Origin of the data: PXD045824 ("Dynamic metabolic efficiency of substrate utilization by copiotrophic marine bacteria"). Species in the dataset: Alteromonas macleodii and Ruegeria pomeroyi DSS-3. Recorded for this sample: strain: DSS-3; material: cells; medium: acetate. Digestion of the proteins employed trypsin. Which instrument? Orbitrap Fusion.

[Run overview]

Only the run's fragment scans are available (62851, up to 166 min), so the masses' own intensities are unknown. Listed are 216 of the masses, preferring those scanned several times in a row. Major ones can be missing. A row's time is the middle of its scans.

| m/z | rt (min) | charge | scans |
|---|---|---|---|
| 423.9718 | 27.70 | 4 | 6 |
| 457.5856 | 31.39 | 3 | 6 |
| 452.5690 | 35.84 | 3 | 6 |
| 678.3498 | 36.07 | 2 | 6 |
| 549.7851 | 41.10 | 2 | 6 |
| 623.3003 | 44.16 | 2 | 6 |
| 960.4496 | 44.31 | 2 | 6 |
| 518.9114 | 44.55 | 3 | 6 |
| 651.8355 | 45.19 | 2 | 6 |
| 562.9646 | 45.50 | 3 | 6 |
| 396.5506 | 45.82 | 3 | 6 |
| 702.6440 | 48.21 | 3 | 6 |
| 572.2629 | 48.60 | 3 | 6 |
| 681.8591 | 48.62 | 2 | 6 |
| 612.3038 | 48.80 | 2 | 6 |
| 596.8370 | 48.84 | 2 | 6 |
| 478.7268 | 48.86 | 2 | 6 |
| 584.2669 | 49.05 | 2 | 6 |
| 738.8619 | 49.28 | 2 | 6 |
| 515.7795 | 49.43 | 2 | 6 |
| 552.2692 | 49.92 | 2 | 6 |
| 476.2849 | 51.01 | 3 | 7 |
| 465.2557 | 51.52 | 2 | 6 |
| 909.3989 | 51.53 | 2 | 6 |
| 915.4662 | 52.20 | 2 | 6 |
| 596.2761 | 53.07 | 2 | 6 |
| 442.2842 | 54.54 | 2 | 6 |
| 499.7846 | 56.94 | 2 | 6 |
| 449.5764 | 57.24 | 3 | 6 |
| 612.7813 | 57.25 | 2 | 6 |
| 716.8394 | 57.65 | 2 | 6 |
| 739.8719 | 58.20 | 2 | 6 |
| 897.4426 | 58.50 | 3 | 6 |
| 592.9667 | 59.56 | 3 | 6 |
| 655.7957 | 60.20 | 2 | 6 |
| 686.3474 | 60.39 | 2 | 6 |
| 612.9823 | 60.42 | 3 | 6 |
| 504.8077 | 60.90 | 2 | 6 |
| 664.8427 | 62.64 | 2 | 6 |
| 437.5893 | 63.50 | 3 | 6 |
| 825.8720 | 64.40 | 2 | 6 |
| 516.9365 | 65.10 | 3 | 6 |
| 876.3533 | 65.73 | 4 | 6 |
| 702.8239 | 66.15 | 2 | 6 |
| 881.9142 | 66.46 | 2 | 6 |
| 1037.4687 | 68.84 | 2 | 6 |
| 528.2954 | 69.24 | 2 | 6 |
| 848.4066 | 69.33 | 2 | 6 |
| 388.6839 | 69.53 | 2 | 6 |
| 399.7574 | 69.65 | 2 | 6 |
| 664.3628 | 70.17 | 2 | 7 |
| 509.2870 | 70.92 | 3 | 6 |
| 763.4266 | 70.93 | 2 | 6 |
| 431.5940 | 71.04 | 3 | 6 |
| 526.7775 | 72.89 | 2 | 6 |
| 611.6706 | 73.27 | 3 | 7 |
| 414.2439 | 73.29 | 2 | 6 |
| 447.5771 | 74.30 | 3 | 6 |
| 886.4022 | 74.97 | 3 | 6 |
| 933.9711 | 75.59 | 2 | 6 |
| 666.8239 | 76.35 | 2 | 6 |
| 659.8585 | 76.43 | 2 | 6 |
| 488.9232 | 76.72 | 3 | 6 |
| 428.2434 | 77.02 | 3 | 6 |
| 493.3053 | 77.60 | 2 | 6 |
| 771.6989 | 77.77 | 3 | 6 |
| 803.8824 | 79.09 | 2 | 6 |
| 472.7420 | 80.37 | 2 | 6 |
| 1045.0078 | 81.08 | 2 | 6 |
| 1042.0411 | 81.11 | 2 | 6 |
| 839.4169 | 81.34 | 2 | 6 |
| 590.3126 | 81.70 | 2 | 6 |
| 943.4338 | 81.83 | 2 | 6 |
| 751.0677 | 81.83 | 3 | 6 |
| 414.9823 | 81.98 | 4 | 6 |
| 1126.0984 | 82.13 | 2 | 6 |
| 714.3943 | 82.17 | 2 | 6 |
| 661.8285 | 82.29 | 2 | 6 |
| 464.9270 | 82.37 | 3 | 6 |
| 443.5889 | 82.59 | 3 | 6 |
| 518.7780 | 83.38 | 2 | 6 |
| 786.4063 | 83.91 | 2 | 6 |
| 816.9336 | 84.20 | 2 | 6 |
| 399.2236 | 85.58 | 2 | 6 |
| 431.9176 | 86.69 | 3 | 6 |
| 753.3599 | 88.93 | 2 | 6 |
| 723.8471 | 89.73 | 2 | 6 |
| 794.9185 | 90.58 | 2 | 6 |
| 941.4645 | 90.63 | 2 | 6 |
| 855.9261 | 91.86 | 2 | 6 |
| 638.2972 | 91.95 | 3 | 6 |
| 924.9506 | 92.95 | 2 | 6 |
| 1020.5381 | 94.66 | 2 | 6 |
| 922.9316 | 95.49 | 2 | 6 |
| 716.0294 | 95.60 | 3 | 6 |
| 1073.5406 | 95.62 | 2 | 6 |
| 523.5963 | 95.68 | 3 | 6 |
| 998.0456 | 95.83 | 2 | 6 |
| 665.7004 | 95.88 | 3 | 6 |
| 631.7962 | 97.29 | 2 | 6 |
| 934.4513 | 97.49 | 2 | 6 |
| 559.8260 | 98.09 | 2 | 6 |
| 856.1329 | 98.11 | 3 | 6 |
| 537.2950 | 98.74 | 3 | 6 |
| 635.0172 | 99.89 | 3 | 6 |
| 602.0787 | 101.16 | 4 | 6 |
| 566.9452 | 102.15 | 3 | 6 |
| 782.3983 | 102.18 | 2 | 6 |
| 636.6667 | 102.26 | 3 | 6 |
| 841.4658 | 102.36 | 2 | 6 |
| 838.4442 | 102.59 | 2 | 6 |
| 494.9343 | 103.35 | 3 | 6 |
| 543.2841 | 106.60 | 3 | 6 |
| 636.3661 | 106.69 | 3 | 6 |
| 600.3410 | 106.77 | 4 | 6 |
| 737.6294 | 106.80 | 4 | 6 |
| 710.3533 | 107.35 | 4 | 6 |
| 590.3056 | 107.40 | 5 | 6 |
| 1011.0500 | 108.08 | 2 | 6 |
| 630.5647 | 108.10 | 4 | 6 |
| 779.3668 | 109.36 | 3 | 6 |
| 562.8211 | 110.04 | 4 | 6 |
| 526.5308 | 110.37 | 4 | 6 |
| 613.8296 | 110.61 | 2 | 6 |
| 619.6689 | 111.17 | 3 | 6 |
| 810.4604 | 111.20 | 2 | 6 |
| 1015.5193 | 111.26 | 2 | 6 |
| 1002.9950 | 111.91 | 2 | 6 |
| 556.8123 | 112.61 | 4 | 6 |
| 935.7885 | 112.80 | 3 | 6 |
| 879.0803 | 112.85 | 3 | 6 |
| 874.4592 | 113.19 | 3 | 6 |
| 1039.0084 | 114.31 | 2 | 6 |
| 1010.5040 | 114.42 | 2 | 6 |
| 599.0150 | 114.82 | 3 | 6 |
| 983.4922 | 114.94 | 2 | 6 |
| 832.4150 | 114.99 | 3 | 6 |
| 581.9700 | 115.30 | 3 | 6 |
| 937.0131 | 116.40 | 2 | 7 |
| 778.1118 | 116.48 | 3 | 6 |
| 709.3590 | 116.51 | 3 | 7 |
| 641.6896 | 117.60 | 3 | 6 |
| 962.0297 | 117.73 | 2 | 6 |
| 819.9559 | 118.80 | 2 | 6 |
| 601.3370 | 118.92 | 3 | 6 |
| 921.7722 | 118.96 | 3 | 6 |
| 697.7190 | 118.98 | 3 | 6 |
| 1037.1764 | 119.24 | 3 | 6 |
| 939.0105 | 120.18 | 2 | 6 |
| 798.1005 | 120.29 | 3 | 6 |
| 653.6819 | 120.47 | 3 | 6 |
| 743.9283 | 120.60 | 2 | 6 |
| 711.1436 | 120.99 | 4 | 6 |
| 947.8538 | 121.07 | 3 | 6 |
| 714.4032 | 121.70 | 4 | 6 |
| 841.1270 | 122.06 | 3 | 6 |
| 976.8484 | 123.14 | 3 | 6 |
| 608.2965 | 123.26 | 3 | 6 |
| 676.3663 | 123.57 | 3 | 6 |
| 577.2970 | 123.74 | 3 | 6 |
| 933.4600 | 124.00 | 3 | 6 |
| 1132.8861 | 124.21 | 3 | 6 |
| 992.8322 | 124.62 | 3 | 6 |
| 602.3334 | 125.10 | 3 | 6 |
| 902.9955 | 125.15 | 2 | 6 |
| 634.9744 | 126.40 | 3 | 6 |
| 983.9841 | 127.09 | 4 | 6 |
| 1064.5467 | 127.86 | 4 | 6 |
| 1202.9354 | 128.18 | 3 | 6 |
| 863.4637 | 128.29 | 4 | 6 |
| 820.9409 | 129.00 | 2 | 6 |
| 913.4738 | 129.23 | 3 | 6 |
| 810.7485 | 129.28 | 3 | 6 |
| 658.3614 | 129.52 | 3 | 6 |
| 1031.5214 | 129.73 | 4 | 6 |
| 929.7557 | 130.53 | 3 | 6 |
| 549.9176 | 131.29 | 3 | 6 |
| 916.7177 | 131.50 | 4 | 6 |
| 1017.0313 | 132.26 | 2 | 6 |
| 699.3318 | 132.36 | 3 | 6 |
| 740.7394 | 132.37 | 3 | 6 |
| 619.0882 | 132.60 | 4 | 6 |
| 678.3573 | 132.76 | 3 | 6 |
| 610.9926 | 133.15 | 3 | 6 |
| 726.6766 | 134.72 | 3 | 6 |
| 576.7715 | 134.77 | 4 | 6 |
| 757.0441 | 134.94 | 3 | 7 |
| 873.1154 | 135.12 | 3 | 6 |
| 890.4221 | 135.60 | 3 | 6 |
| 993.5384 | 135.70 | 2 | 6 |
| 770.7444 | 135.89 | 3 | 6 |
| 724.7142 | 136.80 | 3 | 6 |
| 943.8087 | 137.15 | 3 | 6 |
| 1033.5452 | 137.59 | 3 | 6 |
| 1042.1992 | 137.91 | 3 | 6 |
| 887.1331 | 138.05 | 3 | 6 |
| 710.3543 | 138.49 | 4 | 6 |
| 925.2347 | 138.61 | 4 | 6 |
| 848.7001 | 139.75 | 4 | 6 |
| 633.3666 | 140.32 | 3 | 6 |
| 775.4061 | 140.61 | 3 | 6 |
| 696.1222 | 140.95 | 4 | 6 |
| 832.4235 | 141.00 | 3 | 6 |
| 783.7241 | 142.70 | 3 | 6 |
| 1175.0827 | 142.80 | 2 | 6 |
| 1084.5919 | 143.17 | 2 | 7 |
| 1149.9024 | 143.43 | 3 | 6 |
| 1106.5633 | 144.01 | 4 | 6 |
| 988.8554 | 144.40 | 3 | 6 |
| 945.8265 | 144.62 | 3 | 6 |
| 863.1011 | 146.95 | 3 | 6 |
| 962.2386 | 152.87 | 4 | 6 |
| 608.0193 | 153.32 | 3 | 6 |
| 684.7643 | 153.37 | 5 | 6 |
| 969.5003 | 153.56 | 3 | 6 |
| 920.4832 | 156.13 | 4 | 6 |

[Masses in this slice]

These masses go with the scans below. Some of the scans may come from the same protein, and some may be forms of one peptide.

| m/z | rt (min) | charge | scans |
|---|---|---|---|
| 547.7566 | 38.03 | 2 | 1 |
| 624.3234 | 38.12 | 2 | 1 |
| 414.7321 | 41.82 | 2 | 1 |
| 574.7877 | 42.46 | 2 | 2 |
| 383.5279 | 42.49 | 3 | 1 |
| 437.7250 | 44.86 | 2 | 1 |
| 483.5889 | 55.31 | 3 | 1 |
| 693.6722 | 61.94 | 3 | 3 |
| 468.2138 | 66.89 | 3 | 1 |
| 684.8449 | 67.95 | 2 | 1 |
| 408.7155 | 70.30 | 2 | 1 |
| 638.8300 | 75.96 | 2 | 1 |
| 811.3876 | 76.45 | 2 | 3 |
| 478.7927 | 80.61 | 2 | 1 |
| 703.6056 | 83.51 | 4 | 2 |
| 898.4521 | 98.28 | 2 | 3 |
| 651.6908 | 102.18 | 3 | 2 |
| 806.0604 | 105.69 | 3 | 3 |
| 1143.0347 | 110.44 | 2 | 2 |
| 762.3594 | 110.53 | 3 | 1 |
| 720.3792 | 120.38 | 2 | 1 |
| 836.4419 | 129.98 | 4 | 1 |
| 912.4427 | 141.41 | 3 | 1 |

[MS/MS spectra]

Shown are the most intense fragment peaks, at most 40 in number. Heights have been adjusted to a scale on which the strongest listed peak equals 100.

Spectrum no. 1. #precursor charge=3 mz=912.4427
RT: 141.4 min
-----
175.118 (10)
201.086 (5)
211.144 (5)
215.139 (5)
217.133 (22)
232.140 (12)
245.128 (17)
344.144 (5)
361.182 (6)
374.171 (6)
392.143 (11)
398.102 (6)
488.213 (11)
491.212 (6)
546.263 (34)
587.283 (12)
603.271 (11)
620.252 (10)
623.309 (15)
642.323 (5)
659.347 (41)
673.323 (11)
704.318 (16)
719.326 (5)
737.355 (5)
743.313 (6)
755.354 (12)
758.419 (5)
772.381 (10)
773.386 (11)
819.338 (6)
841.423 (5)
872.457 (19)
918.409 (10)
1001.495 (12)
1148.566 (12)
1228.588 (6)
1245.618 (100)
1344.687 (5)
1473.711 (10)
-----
Peak identities: 175.118 [y1 +R], 232.140 [y2 +G], 361.182 [y3 +E], 245.128 [y4++ +Q], 546.263 [y5 +G], 659.347 [y6 +L], 758.419 [y7 +V], 872.457 [y8 +N], 1001.495 [y9 +E], 1148.566 [y10 +F], 1245.618 [y11 +P], 623.309 [y11++], 1344.687 [y12 +V], 1473.711 [y13 +E], 673.323 [b7], 772.381 [b8 +V], 642.323 [y6-NH3], 1228.588 [y11-NH3], 755.354 [b8-NH3], 201.086 [int. AE], 344.144 [int. EDV], 374.171 [int. PFE], 392.143 [int. FED], 488.213 [int. PFEN], 491.212 [int. VFED], 587.283 [int. PFENV]
Sequences that fit: {"GSNTAELVFEDVEVPFENVLGQEGR": "high"}
Source protein: Isovaleryl-CoA dehydrogenase, mitochondrial (ivD, Q5LPQ5)

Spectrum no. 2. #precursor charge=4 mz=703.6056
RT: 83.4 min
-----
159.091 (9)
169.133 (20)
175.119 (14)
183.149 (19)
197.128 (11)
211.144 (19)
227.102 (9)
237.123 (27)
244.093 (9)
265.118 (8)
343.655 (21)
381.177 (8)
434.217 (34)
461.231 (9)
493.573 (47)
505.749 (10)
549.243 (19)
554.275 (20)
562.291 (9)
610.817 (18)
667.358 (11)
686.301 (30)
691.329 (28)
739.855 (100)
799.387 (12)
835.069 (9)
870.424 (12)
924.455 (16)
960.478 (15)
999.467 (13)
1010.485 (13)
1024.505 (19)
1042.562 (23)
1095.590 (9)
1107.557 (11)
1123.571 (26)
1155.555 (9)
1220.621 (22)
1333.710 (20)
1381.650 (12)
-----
Peak identities: 175.119 [y1 +R], 434.217 [y4 +GAM], 549.243 [y5 +D], 686.301 [y6 +H], 343.655 [y6++], 799.387 [y7 +I], 870.424 [y8 +A], 999.467 [y9 +E], 1155.555 [y11 +GV], 1381.650 [y13 +PE], 691.329 [y13++], 739.855 [y14++ +P], 493.573 [y14+++], 211.144 [b2 +LP], 1123.571 [b10], 562.291 [b10++], 1220.621 [b11 +P], 610.817 [b11++], 1333.710 [b12 +L], 667.358 [b12++], 183.149 [a2], 169.133 [int. PV-CO], 197.128 [int. PV], 227.102 [int. EP], 244.093 [int. DGA], 381.177 [int. PPEG]
Sequences that fit: {"LPVNTDRPTEPLPPEGVEAIHDGAMR": "high"}
Source protein: Methyltransferase (SPO2750, Q5LPU9)

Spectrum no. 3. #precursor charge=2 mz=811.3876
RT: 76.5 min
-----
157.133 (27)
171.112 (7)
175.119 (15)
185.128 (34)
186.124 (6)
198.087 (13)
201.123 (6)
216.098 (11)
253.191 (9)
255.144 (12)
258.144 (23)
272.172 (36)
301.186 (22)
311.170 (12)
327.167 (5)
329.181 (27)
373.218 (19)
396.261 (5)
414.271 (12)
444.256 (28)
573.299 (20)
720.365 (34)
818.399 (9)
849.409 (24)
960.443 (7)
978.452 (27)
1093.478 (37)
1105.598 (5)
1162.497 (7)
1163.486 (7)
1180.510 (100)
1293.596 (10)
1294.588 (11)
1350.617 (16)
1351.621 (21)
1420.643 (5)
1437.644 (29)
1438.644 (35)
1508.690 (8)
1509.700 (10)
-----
Peak identities: 175.119 [y1 +R], 272.172 [y2 +P], 373.218 [y3 +T], 444.256 [y4 +A], 573.299 [y5 +E], 720.365 [y6 +F], 849.409 [y7 +E], 978.452 [y8 +E], 1093.478 [y9 +D], 1180.510 [y10 +S], 1293.596 [y11 +L], 1437.644 [y13 +SG], 1508.690 [y14 +A], 185.128 [b2 +IA], 329.181 [b4 +SG], 255.144 [y2-NH3], 960.443 [y8-H2O], 1162.497 [y10-H2O], 1163.486 [y10-NH3], 311.170 [b4-H2O], 157.133 [a2], 301.186 [a4], 171.112 [int. GL], 198.087 [int. ASG-H2O], 201.123 [int. LS], 216.098 [int. ASG], 258.144 [int. SGL], 1294.588 [y11 isotope], 1438.644 [y13 isotope], 1509.700 [y14 isotope]
Sequences that fit: {"IASGLSDEEFEATPR": "high"}
Source protein: Methyltransferase (SPO2750, Q5LPU9)

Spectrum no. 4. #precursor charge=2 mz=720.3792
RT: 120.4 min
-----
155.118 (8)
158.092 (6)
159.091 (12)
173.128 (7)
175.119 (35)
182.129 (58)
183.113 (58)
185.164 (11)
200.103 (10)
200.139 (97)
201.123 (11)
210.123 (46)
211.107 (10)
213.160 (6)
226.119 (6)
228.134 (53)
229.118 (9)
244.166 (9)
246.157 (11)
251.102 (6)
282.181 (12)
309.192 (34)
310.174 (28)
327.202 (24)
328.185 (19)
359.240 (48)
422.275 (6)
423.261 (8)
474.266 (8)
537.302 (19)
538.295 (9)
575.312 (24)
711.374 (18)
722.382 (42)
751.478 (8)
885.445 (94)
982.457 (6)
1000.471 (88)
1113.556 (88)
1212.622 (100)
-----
Peak identities: 175.119 [y1 +R], 246.157 [y2 +A], 359.240 [y3 +L], 474.266 [y4 +D], 575.312 [y5 +T], 722.382 [y6 +F], 885.445 [y7 +Y], 1000.471 [y8 +D], 1113.556 [y9 +L], 1212.622 [y10 +V], 228.134 [b2 +QV], 327.202 [b3 +V], 158.092 [y1-NH3], 982.457 [y8-H2O], 210.123 [b2-H2O], 211.107 [b2-NH3], 309.192 [b3-H2O], 310.174 [b3-NH3], 422.275 [b4-H2O], 423.261 [b4-NH3], 537.302 [b5-H2O], 200.139 [a2], 711.374 [precursor-H2O++], 185.164 [int. VL-CO], 201.123 [int. LD-CO], 213.160 [int. VL], 229.118 [int. LD], 328.185 [int. VLD]
Sequences that fit: {"QVVLDYFTDLAR": "high"}
Source protein: Transcriptional regulator, TetR family (SPOA0423, Q5LKF8)

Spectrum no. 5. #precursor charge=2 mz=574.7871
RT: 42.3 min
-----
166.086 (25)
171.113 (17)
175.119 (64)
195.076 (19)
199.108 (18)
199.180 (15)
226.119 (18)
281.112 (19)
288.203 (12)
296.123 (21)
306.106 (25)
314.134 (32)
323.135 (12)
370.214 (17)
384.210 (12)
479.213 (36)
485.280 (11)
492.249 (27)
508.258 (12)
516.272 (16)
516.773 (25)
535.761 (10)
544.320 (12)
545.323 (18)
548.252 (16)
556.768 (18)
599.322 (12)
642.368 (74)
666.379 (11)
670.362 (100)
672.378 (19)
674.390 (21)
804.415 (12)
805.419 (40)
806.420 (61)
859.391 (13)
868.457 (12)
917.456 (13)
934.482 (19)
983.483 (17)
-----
Peak identities: 166.086 [y1 +F], 281.112 [y2 +D], 479.213 [y4 +PT], 485.280 [b4], 599.322 [b6 +GG], 670.362 [b7 +A], 384.210 [b8++ +P], 868.457 [b9 +T], 983.483 [b10 +D], 492.249 [b10++], 642.368 [a7], 226.119 [int. GAP], 296.123 [int. PTD-H2O], 314.134 [int. PTD]
Sequences that fit: {"RKAEGGAPTDF": "high"}
Source protein: Methyltransferase (SPO2750, Q5LPU9)

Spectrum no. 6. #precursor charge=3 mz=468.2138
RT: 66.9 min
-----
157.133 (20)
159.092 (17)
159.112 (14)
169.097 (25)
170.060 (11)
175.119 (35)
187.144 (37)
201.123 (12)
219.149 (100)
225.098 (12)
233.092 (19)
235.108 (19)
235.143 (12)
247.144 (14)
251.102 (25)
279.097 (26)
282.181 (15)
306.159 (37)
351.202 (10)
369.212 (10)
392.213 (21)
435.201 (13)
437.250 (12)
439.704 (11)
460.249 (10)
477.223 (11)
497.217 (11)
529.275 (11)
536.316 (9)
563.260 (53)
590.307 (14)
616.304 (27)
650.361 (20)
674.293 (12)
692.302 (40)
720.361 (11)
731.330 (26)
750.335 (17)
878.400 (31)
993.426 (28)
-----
Peak identities: 392.213 [y4], 529.275 [y5 +H], 616.304 [y6 +S], 731.330 [y7 +D], 878.400 [y8 +F], 439.704 [y8++], 993.426 [y9 +D], 497.217 [y9++], 247.144 [b2 +FV], 201.123 [y2-NH3], 219.149 [a2]
Sequences that fit: {"FVYDFDSHSSAK": "high"}
Source protein: Uncharacterized protein (SPO1220, Q5LU38)

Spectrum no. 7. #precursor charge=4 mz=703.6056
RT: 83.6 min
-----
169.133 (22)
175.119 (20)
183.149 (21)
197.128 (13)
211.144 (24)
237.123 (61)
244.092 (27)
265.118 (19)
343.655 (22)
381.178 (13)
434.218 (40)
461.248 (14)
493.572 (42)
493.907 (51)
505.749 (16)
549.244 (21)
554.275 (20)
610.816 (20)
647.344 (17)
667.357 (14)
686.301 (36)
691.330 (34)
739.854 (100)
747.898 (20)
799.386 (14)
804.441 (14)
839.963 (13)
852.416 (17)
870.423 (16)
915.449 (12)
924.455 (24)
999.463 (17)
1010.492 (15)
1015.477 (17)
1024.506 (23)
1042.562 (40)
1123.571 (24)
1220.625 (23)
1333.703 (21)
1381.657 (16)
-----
Same precursor as scan 2 and at about the same time. Shared peaks include scan 2's y6++, y7, y8, y9, y13, y13++, y14++ and y14+++.
Peak identities: 175.119 [y1 +R], 434.218 [y4 +GAM], 549.244 [y5 +D], 686.301 [y6 +H], 343.655 [y6++], 799.386 [y7 +I], 870.423 [y8 +A], 999.463 [y9 +E], 1381.657 [y13], 691.330 [y13++], 739.854 [y14++ +P], 493.572 [y14+++], 211.144 [b2 +LP], 1123.571 [b10], 1220.625 [b11 +P], 610.816 [b11++], 1333.703 [b12 +L], 667.357 [b12++], 852.416 [y8-H2O], 183.149 [a2], 169.133 [int. PV-CO], 197.128 [int. PV], 244.092 [int. DGA], 381.178 [int. PPEG], 493.907 [y14+++ isotope]
Sequences that fit: {"LPVNTDRPTEPLPPEGVEAIHDGAMR": "fairly high"}
Source protein: Methyltransferase (SPO2750, Q5LPU9)

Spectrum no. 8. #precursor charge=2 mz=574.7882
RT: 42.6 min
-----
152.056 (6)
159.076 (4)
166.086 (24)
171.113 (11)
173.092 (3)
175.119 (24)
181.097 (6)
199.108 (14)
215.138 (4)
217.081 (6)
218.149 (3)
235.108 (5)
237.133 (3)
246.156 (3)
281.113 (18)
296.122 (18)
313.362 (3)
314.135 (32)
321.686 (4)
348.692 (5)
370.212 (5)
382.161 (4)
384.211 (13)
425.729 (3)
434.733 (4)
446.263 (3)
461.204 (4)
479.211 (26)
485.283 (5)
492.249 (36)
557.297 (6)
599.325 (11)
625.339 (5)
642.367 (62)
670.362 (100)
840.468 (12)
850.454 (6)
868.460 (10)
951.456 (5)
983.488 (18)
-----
Same precursor as scan 5 and at about the same time. Shared peaks include that scan's b7, b8++, b9, b10, b10++, y1, y2 and y4.
Peak identities: 166.086 [y1 +F], 281.113 [y2 +D], 382.161 [y3 +T], 479.211 [y4 +P], 485.283 [b4], 599.325 [b6 +GG], 670.362 [b7 +A], 384.211 [b8++ +P], 868.460 [b9 +T], 434.733 [b9++], 983.488 [b10 +D], 492.249 [b10++], 461.204 [y4-H2O], 850.454 [b9-H2O], 425.729 [b9-H2O++], 642.367 [a7], 840.468 [a9], 171.113 [int. PT-CO], 181.097 [int. PT-H2O], 199.108 [int. PT], 217.081 [int. TD], 296.122 [int. PTD-H2O], 314.135 [int. PTD]
Sequences that fit: {"RKAEGGAPTDF": "high"}
Source protein: Methyltransferase (SPO2750, Q5LPU9)

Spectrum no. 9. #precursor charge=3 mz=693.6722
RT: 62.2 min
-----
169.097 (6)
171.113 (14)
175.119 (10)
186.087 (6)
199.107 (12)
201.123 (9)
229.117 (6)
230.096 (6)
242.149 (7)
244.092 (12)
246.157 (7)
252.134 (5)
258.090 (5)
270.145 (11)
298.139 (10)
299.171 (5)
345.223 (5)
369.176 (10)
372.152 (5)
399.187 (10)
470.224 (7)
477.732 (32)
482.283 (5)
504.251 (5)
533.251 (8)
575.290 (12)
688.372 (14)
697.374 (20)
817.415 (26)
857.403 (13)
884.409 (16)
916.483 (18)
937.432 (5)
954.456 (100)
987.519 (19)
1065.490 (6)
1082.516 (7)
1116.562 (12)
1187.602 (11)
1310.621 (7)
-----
Peak identities: 175.119 [y1 +R], 246.157 [y2 +A], 345.223 [y3 +V], 482.283 [y4 +H], 697.374 [y7 +GGT], 857.403 [y8 +C[+57.0215]], 954.456 [y9 +P], 477.732 [y9++], 1082.516 [y10 +Q], 1310.621 [y12 +DL], 171.113 [b2 +IG], 299.171 [b3 +Q], 884.409 [b9], 937.432 [y9-NH3], 1065.490 [y10-NH3], 533.251 [y10-NH3++], 186.087 [int. GQ], 201.123 [int. DL-CO], 229.117 [int. DL], 230.096 [int. PC[+57.0215]-CO], 242.149 [int. LQ], 244.092 [int. DQ], 258.090 [int. PC[+57.0215]], 372.152 [int. QGAD]
Sequences that fit: {"IGQGADQVDLQPC[+57.0215]GGTHVAR": "high"}
Source protein: Alanine--tRNA ligase (SPO1923, Q5LS47)
Likely also present: TPAEAVELANNTR (2+, m/z 693.35): 199.107 [b2], 270.145 [b3], 399.187 [b4], 470.224 [b5], 504.251 [y4], 575.290 [y5], 688.372 [y6], 817.415 [y7], 916.483 [y8], 987.519 [y9], 1116.562 [y10], 1187.602 [y11]

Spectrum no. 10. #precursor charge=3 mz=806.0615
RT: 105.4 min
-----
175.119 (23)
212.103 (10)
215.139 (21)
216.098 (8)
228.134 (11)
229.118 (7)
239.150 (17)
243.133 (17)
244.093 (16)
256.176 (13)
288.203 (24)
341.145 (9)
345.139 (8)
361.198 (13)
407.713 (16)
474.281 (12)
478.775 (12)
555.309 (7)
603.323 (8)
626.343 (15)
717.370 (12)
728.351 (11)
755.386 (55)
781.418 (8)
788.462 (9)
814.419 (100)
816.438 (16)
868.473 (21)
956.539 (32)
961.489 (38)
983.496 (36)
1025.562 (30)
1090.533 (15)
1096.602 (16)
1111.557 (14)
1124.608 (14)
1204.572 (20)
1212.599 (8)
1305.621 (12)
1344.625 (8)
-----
Peak identities: 175.119 [y1 +R], 361.198 [y2 +W], 474.281 [y3 +L], 603.323 [y4 +E], 717.370 [y5 +N], 814.419 [y6 +P], 407.713 [y6++], 961.489 [y7 +F], 1090.533 [y8 +E], 1204.572 [y9 +N], 1305.621 [y10 +T], 256.176 [b2 +VR], 555.309 [b5 +PMA], 626.343 [b6 +A], 755.386 [b7 +E], 868.473 [b8 +I], 983.496 [b9 +D], 1111.557 [b10 +Q], 1212.599 [b11 +T], 728.351 [b13++ +NE], 239.150 [b2-NH3], 212.103 [int. PN], 215.139 [int. EI-CO], 216.098 [int. TN], 229.118 [int. ID], 243.133 [int. EI], 244.093 [int. DQ], 341.145 [int. PNE], 345.139 [int. DQT]
Sequences that fit: {"VRPMAAEIDQTNEFPNELWR": "high"}
Source protein: Isovaleryl-CoA dehydrogenase, mitochondrial (ivD, Q5LPQ5)

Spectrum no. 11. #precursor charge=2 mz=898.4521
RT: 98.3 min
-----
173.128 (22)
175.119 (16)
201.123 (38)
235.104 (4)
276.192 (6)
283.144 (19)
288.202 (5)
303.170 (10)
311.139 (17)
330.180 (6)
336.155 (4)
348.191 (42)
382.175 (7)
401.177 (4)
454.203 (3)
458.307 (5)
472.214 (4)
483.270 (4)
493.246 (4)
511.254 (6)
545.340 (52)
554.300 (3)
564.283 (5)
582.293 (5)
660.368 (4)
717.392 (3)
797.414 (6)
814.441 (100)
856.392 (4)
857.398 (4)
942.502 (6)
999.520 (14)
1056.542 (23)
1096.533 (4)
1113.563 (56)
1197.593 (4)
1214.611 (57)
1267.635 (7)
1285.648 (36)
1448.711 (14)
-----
Peak identities: 175.119 [y1 +R], 288.202 [y2 +L], 458.307 [y4 +GL], 545.340 [y5 +S], 660.368 [y6 +D], 717.392 [y7 +G], 814.441 [y8 +P], 942.502 [y9 +Q], 999.520 [y10 +G], 1056.542 [y11 +G], 1113.563 [y12 +G], 1214.611 [y13 +T], 1285.648 [y14 +A], 1448.711 [y15 +Y], 201.123 [b2 +SL], 348.191 [b3 +F], 511.254 [b4 +Y], 582.293 [b5 +A], 797.414 [y8-NH3], 1096.533 [y12-NH3], 1197.593 [y13-NH3], 1267.635 [y14-H2O], 330.180 [b3-H2O], 493.246 [b4-H2O], 564.283 [b5-H2O], 173.128 [a2], 554.300 [a5], 283.144 [int. FY-CO], 311.139 [int. FY], 336.155 [int. YAT], 382.175 [int. FYA]
Sequences that fit: {"SLFYATGGGQPGDSGLLR": "high"}
Source protein: Alanine--tRNA ligase (SPO1923, Q5LS47)

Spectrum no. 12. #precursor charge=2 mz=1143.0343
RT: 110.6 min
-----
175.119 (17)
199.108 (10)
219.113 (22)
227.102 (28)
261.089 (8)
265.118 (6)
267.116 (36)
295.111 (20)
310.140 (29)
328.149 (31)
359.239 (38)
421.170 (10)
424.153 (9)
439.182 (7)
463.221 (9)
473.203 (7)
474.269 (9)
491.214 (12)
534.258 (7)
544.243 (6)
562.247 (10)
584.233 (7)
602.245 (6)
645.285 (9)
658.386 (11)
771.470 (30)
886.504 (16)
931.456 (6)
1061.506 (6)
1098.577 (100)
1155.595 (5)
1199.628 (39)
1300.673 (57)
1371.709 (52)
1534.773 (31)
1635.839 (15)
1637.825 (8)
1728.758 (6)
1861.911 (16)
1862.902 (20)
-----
Peak identities: 175.119 [y1 +R], 359.239 [y3 +AI], 474.269 [y4 +D], 658.386 [y6 +AL], 771.470 [y7 +I], 886.504 [y8 +D], 1098.577 [y10 +PD], 1199.628 [y11 +T], 1300.673 [y12 +T], 1371.709 [y13 +A], 1534.773 [y14 +Y], 1861.911 [y17 +PET], 931.456 [y17++], 1061.506 [y19++ +ME], 295.111 [b2 +YM], 424.153 [b3 +E], 267.116 [a2], 199.108 [int. TP], 227.102 [int. EP], 261.089 [int. ME], 265.118 [int. TY], 310.140 [int. PET-H2O], 328.149 [int. PET], 491.214 [int. PETY], 562.247 [int. PETYA], 1862.902 [y17 isotope]
Sequences that fit: {"YMEPETYATTPDDIALDAIR": "high"}
Source protein: Methyltransferase (SPO2750, Q5LPU9)

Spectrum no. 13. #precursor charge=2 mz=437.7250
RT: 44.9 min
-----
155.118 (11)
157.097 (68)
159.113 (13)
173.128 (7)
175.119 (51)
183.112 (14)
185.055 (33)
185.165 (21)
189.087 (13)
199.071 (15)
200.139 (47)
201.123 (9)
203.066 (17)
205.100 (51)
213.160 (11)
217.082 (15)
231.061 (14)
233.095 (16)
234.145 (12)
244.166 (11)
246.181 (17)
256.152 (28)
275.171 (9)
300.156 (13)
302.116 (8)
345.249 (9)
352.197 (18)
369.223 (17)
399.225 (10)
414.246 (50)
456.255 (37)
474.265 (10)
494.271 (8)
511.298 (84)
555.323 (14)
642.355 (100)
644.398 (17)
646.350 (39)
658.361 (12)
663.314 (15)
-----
Peak identities: 175.119 [y1 +R], 369.223 [y3 +PP], 456.255 [y4 +S], 555.323 [y5 +V], 642.355 [y6 +S], 233.095 [b2 +TM], 352.197 [y3-NH3], 302.116 [b3-H2O], 205.100 [a2]
Sequences that fit: {"TMSVSPPR": "high"}
Source protein: Alanine--tRNA ligase (SPO1923, Q5LS47)

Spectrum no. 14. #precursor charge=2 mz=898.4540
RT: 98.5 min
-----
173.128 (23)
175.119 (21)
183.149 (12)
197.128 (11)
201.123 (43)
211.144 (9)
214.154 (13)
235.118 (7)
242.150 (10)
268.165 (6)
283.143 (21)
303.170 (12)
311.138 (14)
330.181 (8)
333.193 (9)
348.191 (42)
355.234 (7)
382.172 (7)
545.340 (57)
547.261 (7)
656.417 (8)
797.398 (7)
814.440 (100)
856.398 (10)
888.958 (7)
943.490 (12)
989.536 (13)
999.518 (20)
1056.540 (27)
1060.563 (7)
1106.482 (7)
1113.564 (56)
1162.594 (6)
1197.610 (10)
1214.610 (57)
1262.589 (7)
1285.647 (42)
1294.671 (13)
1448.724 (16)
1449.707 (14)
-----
The same precursor as scan 11 and at about the same time. The peaks in common include that scan's y1, y5, y8, y10, y11, y12, y13 and y14.
Peak identities: 175.119 [y1 +R], 545.340 [y5], 814.440 [y8 +PGD], 999.518 [y10 +GQ], 1056.540 [y11 +G], 1113.564 [y12 +G], 1214.610 [y13 +T], 1285.647 [y14 +A], 201.123 [b2 +SL], 348.191 [b3 +F], 330.181 [b3-H2O], 173.128 [a2], 283.143 [int. FY-CO], 311.138 [int. FY]
Sequences that fit: {"SLFYATGGGQPGDSGLLR": "high"}
Source protein: Alanine--tRNA ligase (SPO1923, Q5LS47)

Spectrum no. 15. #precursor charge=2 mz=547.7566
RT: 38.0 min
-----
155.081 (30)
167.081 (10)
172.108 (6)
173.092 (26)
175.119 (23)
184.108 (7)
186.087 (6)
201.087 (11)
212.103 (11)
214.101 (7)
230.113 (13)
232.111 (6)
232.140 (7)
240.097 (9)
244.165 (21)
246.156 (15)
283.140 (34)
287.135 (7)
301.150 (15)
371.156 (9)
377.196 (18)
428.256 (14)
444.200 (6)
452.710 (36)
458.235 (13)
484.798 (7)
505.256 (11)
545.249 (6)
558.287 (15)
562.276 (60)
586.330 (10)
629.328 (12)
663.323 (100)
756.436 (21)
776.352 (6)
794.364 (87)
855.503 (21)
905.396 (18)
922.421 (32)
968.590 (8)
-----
Peak identities: 175.119 [y1 +R], 246.156 [y2 +A], 377.196 [y3 +M], 505.256 [y4 +Q], 562.276 [y5 +G], 663.323 [y6 +T], 794.364 [y7 +M], 922.421 [y8 +Q], 173.092 [b2 +AT], 301.150 [b3 +Q], 545.249 [y5-NH3], 776.352 [y7-H2O], 905.396 [y8-NH3], 452.710 [y8-H2O++], 155.081 [b2-H2O], 283.140 [b3-H2O], 186.087 [int. GQ], 212.103 [int. TQ-H2O], 230.113 [int. TQ], 287.135 [int. TGQ]
Sequences that fit: {"ATQMTGQMAR": "high"}
Source protein: Methyltransferase (SPO2750, Q5LPU9)

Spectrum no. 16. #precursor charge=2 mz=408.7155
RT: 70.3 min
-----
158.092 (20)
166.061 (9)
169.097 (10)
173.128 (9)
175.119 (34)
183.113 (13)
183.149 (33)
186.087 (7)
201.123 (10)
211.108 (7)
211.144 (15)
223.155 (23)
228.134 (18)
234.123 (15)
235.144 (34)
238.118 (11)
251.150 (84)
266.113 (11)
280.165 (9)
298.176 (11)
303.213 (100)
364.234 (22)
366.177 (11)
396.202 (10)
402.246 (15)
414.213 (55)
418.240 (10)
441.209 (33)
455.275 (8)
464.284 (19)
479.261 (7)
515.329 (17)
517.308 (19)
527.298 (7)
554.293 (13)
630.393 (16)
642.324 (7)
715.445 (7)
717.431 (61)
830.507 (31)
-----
Peak identities: 441.209 [y4], 554.293 [y5 +L], 235.144 [a2]
Sequences that fit: {"VYLHLDG": "fairly high"}
Source protein: Alanine--tRNA ligase (SPO1923, Q5LS47)
Likely also present: INAPLSIVDKR (3+, m/z 409.25): 175.119 [y1], 228.134 [b2], 303.213 [y2], 418.240 [y3], 517.308 [y4], 630.393 [y5], 830.507 [y7]

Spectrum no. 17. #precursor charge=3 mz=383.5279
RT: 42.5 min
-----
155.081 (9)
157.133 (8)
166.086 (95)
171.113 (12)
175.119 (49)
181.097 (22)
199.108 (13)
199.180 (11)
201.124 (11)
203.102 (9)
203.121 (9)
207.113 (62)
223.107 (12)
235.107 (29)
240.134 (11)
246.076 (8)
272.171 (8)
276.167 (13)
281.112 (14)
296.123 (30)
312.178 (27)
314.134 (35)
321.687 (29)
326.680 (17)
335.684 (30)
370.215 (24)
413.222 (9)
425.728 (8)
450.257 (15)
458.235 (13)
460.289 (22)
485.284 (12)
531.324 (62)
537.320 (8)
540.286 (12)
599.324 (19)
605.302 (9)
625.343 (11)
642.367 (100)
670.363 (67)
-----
The same neutral mass as scan 8, at another charge and at about the same time. The peaks in common include that scan's b4, b6, b7, y1 and y2.
Peak identities: 166.086 [y1 +F], 281.112 [y2 +D], 485.284 [b4], 599.324 [b6 +GG], 670.363 [b7 +A], 335.684 [b7++], 326.680 [b7-H2O++], 425.728 [b9-H2O++], 642.367 [a7], 296.123 [int. PTD-H2O], 314.134 [int. PTD]
Sequences that fit: {"RKAEGGAPTDF": "high"}
Source protein: Methyltransferase (SPO2750, Q5LPU9)

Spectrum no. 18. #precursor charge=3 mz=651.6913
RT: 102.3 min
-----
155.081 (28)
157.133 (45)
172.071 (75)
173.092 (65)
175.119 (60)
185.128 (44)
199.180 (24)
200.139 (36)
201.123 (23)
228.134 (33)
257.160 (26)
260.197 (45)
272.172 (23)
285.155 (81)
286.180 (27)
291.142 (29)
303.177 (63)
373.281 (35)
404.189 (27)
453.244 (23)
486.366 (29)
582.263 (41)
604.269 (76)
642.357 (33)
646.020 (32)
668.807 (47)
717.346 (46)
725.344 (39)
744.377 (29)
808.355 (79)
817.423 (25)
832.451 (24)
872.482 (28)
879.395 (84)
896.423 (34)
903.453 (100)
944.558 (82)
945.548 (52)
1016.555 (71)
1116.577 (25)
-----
Peak identities: 260.197 [y2 +LK], 373.281 [y3 +L], 486.366 [y4 +L], 944.558 [y8], 896.423 [b9], 582.263 [b6-NH3], 291.142 [b6-H2O++], 808.355 [b8-NH3], 404.189 [b8-H2O++], 879.395 [b9-NH3], 668.807 [b13-H2O++], 725.344 [b14-H2O++], 646.020 [precursor-NH3+++]
Sequences that fit: {"QAGARDPEALGC[+57.0215]QILLLK": "fairly high"}
Source protein: Transcriptional regulator, TetR family (SPOA0423, Q5LKF8)
Likely also present: GNLLSVLGEDGAR (2+, m/z 650.85): 172.071 [b2], 175.119 [y1], 285.155 [b3], 303.177 [y3], 604.269 [y6], 903.453 [y9]

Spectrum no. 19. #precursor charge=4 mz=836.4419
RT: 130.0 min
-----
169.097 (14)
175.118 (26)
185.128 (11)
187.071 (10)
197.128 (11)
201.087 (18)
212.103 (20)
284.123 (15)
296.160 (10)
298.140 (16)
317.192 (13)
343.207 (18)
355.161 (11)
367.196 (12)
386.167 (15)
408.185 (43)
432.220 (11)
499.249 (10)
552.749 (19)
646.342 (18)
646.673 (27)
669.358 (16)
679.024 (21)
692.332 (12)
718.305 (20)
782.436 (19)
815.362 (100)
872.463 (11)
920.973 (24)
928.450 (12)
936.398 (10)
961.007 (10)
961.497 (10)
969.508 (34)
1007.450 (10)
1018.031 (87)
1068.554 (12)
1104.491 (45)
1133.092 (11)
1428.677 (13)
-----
Peak identities: 175.118 [y1 +R], 646.342 [y4 +WER], 872.463 [y14++], 920.973 [y15++ +P], 969.508 [y16++ +P], 646.673 [y16+++], 1018.031 [y17++ +P], 679.024 [y17+++], 1068.554 [y18++ +T], 386.167 [b5], 499.249 [b6 +I], 669.358 [b8 +AV], 782.436 [b9 +L], 169.097 [int. PA], 185.128 [int. AI], 187.071 [int. GE], 201.087 [int. AE], 296.160 [int. TPP], 298.140 [int. PAE], 355.161 [int. PAEG], 367.196 [int. ATPP]
Sequences that fit: {"AGEGAIAVLPAEGATPPPIGTEVIQELDWERR": "fairly high"}
Source protein: Alanine--tRNA ligase (SPO1923, Q5LS47)
Likely also present: YTPSTTFETFPFPEGLTPNIPADEYADAPR (4+, m/z 836.90): 343.207 [y3], 692.332 [y6], 936.398 [y8], 1104.491 [y10], 1428.677 [y13]

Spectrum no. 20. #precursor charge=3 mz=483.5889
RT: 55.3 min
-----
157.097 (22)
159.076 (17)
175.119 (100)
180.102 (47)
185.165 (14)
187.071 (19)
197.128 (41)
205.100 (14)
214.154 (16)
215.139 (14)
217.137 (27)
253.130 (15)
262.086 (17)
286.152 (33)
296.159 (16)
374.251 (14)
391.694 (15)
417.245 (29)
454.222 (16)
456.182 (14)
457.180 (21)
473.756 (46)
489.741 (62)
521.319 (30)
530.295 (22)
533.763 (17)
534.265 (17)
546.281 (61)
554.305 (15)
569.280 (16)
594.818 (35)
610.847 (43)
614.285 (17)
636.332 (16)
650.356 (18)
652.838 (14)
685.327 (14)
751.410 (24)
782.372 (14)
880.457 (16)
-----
Peak identities: 175.119 [y1 +R], 473.756 [y9++], 530.295 [y10++ +I], 594.818 [y11++ +E], 197.128 [b2-CH4SO]
Sequences that fit: {"LM[+15.9949]EIGAGTSEIRR": "fairly high"}
Source protein: Isovaleryl-CoA dehydrogenase, mitochondrial (ivD, Q5LPQ5)
Likely also present: QLAAGEETEFAKR (3+, m/z 483.92): 374.251 [y3], 521.319 [y4], 751.410 [y6], 880.457 [y7]

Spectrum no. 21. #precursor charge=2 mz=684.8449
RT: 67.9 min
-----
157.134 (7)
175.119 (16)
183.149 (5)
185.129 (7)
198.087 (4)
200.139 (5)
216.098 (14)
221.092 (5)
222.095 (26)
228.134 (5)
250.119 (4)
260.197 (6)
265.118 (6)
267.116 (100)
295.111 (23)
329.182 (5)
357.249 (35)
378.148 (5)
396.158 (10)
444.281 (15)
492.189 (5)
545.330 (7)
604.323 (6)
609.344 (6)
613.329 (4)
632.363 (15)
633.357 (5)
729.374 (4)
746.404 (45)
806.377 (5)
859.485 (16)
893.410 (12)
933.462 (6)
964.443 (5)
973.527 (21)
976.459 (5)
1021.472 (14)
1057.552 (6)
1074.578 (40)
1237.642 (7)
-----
Peak identities: 260.197 [y2 +LK], 357.249 [y3 +P], 444.281 [y4 +S], 545.330 [y5 +T], 632.363 [y6 +S], 746.404 [y7 +N], 859.485 [y8 +I], 973.527 [y9 +N], 1074.578 [y10 +T], 1237.642 [y11 +Y], 295.111 [b2 +MY], 396.158 [b3 +T], 729.374 [y7-NH3], 1057.552 [y10-NH3], 378.148 [b3-H2O], 492.189 [b4-H2O], 267.116 [a2], 198.087 [int. TN-H2O], 200.139 [int. NI-CO], 216.098 [int. TN], 228.134 [int. NI], 265.118 [int. YT], 329.182 [int. TNI]
Sequences that fit: {"MYTNINSTSPLK": "high"}
Source protein: Methyltransferase (SPO2750, Q5LPU9)

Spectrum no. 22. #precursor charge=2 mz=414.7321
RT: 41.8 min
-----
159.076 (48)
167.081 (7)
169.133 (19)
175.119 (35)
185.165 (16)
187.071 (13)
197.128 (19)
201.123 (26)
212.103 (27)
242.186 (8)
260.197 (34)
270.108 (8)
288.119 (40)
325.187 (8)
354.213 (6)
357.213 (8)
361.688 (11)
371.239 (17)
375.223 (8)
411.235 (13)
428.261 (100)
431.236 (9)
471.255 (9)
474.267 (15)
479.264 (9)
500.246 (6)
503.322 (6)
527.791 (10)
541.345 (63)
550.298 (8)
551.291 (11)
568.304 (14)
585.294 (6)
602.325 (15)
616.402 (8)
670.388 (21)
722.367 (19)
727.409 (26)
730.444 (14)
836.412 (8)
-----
Peak identities: 175.119 [y1 +R], 371.239 [y3 +PV], 428.261 [y4 +G], 541.345 [y5 +I], 670.388 [y6 +E], 727.409 [y7 +G], 159.076 [b2 +TG], 288.119 [b3 +E], 354.213 [y3-NH3], 411.235 [y4-NH3], 270.108 [b3-H2O], 169.133 [int. PV-CO], 187.071 [int. GE], 197.128 [int. PV]
Sequences that fit: {"TGEIGPVR": "high"}
Source protein: Alanine--tRNA ligase (SPO1923, Q5LS47)
Likely also present: PNLKDLK (2+, m/z 414.25): 212.103 [b2], 260.197 [y2], 325.187 [b3], 375.223 [y3], 503.322 [y4], 568.304 [b5], 616.402 [y5], 730.444 [y6]

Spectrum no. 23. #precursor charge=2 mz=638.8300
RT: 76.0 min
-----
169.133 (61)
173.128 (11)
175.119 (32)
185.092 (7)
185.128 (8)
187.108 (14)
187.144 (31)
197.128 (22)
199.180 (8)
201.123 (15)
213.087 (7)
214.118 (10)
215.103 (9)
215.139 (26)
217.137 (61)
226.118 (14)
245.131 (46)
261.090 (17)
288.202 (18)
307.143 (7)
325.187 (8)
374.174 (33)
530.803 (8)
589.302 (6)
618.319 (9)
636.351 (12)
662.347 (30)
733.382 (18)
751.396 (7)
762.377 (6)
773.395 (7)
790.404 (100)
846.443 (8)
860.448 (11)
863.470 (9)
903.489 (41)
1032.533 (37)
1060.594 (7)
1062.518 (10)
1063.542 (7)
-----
Peak identities: 175.119 [y1 +R], 288.202 [y2 +I], 662.347 [y6], 733.382 [y7 +A], 790.404 [y8 +G], 903.489 [y9 +I], 1032.533 [y10 +E], 245.131 [b2 +LM], 374.174 [b3 +E], 217.137 [a2], 261.090 [int. ME]
Sequences that fit: {"LMEIGAGTSEIR": "high"}
Source protein: Isovaleryl-CoA dehydrogenase, mitochondrial (ivD, Q5LPQ5)

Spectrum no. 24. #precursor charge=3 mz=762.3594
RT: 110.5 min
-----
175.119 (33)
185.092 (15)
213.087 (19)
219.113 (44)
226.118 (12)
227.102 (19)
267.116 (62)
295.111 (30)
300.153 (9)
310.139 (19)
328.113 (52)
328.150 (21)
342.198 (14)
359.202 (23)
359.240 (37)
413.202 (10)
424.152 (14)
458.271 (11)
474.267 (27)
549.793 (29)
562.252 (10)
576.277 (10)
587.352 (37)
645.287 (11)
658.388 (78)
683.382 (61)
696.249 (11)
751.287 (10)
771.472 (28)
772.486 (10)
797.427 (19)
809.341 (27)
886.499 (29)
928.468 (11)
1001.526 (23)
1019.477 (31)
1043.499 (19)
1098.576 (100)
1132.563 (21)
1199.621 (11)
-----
The same neutral mass as scan 12, at another charge and at about the same time. Shared peaks include scan 12's y1, y3, y4, y6, y7, y8, y10 and y11.
Peak identities: 175.119 [y1 +R], 359.240 [y3 +AI], 474.267 [y4 +D], 587.352 [y5 +L], 658.388 [y6 +A], 771.472 [y7 +I], 886.499 [y8 +D], 1001.526 [y9 +D], 1098.576 [y10 +P], 549.793 [y10++], 1199.621 [y11 +T], 295.111 [b2 +YM], 424.152 [b3 +E], 267.116 [a2], 185.092 [int. PD-CO], 213.087 [int. PD], 227.102 [int. EP], 300.153 [int. TTP], 310.139 [int. PET-H2O], 328.113 [int. PDD], 328.150 [int. PET], 562.252 [int. PETYA]
Sequences that fit: {"YMEPETYATTPDDIALDAIR": "high"}
Source protein: Methyltransferase (SPO2750, Q5LPU9)

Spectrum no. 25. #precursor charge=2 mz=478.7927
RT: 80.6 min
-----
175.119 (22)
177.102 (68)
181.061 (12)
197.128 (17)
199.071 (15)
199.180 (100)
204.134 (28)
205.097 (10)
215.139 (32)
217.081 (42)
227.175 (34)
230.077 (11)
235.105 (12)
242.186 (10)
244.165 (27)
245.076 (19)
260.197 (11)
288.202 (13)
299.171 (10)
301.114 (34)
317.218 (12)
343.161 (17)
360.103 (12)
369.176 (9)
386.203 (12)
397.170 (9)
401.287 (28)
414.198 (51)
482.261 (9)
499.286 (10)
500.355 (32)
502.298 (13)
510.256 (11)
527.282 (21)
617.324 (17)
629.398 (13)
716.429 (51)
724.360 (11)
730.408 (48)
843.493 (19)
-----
Peak identities: 204.134 [y2 +KG], 317.218 [y3 +L], 502.298 [y5 +NA], 617.324 [y6 +D], 730.408 [y7 +L], 843.493 [y8 +L], 227.175 [b2 +IL], 199.180 [a2], 299.171 [int. NAL], 301.114 [int. DNA], 343.161 [int. LDN], 414.198 [int. LDNA]
Sequences that fit: {"ILLDNALKG": "high"}
Source protein: Transcriptional regulator, TetR family (SPOA0423, Q5LKF8)

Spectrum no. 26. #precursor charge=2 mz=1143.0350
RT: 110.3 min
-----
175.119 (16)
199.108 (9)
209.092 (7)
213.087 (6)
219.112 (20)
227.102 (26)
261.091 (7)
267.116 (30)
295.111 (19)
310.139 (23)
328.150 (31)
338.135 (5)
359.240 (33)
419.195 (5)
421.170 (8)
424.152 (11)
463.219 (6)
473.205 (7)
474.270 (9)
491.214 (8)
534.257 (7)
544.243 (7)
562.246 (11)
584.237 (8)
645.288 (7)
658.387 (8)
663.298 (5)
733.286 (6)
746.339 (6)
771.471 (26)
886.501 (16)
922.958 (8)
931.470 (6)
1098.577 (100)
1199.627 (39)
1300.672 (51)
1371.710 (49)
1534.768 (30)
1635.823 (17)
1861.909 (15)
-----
Same neutral mass as scan 24, in a different charge state and at about the same time. Shared peaks include scan 24's y1, y3, y4, y6, y7, y8, y10 and y11.
Peak identities: 175.119 [y1 +R], 359.240 [y3 +AI], 474.270 [y4 +D], 658.387 [y6 +AL], 771.471 [y7 +I], 886.501 [y8 +D], 1098.577 [y10 +PD], 1199.627 [y11 +T], 1300.672 [y12 +T], 1371.710 [y13 +A], 1534.768 [y14 +Y], 1635.823 [y15 +T], 1861.909 [y17 +PE], 931.470 [y17++], 295.111 [b2 +YM], 424.152 [b3 +E], 733.286 [b6-H2O], 267.116 [a2], 199.108 [int. TP], 209.092 [int. EP-H2O], 213.087 [int. PD], 227.102 [int. EP], 261.091 [int. ME], 310.139 [int. PET-H2O], 328.150 [int. PET], 491.214 [int. PETY], 562.246 [int. PETYA], 663.298 [int. PETYAT]
Sequences that fit: {"YMEPETYATTPDDIALDAIR": "high"}
Source protein: Methyltransferase (SPO2750, Q5LPU9)

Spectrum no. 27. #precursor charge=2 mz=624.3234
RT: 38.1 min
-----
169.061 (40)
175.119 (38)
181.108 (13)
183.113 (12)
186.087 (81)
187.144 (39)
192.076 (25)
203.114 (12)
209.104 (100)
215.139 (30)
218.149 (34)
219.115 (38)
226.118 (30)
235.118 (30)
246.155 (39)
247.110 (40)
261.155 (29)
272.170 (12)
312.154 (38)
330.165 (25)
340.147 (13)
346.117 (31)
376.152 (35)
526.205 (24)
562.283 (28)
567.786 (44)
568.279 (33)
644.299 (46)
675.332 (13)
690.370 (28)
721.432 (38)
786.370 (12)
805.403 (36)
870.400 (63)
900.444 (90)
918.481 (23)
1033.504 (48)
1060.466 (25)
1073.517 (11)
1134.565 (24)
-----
Peak identities: 261.155 [y2 +NK], 562.283 [y5 +TAE], 690.370 [y6 +K], 805.403 [y7 +D], 918.481 [y8 +L], 1033.504 [y9 +D], 1134.565 [y10 +T], 567.786 [y10++], 215.139 [b2 +IT], 330.165 [b3 +D], 312.154 [b3-H2O], 187.144 [a2]
Sequences that fit: {"ITDLDKTAENK": "fairly high"}
Source protein: SnoaL-like domain-containing protein (SPOA0106, Q5LLC2)
Likely also present: GQC[+57.0215]PQNLDDAK (2+, m/z 623.28): 186.087 [b2], 218.149 [y2], 346.117 [b3], 675.332 [y6], 900.444 [y8], 1060.466 [y9]

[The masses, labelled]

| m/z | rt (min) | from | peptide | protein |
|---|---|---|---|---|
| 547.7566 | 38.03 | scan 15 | ATQMTGQMAR | Methyltransferase (Q5LPU9) |
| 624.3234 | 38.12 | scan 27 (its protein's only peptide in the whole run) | ITDLDKTAENK | SnoaL-like domain-containing protein (Q5LLC2) (rests on one peptide) |
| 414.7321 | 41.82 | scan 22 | TGEIGPVR | Alanine--tRNA ligase (Q5LS47) |
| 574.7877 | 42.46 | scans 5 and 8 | RKAEGGAPTDF | Methyltransferase (Q5LPU9) |
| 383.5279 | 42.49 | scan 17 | RKAEGGAPTDF | Methyltransferase (Q5LPU9) |
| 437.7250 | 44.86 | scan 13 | TMSVSPPR | Alanine--tRNA ligase (Q5LS47) |
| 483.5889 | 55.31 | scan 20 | LM[+15.9949]EIGAGTSEIRR | ivD |
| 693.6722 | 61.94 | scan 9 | IGQGADQVDLQPC[+57.0215]GGTHVAR | Alanine--tRNA ligase (Q5LS47) |
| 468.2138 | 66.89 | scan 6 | FVYDFDSHSSAK | Uncharacterized protein (Q5LU38) |
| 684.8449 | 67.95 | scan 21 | MYTNINSTSPLK | Methyltransferase (Q5LPU9) |
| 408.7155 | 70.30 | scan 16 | VYLHLDG | Alanine--tRNA ligase (Q5LS47) |
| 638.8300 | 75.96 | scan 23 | LMEIGAGTSEIR | ivD |
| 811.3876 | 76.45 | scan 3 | IASGLSDEEFEATPR | Methyltransferase (Q5LPU9) |
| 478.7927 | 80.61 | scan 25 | ILLDNALKG | Transcriptional regulator, TetR family (Q5LKF8) |
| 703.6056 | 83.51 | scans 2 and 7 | LPVNTDRPTEPLPPEGVEAIHDGAMR | Methyltransferase (Q5LPU9) |
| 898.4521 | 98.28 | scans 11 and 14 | SLFYATGGGQPGDSGLLR | Alanine--tRNA ligase (Q5LS47) |
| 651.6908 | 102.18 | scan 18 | QAGARDPEALGC[+57.0215]QILLLK | Transcriptional regulator, TetR family (Q5LKF8) |
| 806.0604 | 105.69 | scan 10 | VRPMAAEIDQTNEFPNELWR | ivD |
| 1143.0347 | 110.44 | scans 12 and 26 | YMEPETYATTPDDIALDAIR | Methyltransferase (Q5LPU9) |
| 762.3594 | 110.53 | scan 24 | YMEPETYATTPDDIALDAIR | Methyltransferase (Q5LPU9) |
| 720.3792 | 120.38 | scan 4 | QVVLDYFTDLAR | Transcriptional regulator, TetR family (Q5LKF8) |
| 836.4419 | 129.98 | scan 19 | AGEGAIAVLPAEGATPPPIGTEVIQELDWERR | Alanine--tRNA ligase (Q5LS47) |
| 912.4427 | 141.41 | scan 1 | GSNTAELVFEDVEVPFENVLGQEGR | ivD |

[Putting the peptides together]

- Scans 1, 10, 20 and 23: 4 peptides of Isovaleryl-CoA dehydrogenase, mitochondrial (ivD, Q5LPQ5). These scans cover residues 29-48, 211-235 and 363-375 of its 387 residues.
- Scans 2, 3, 5, 7, 8, 12, 15, 17, 21, 24 and 26: 6 peptides of Methyltransferase (SPO2750, Q5LPU9). These scans cover residues 33-58, 217-243, 331-340, 411-430 and 509-519 of its 519 residues.
- Scans 4, 18 and 25: 3 peptides of Transcriptional regulator, TetR family (SPOA0423, Q5LKF8). These scans cover residues 126-155 and 180-188 of its 188 residues.
- Scans 9, 11, 13, 14, 16, 19 and 22: 6 peptides of Alanine--tRNA ligase (SPO1923, Q5LS47). These scans cover residues 34-51, 65-96, 176-183, 193-220 and 234-240 of its 240 residues.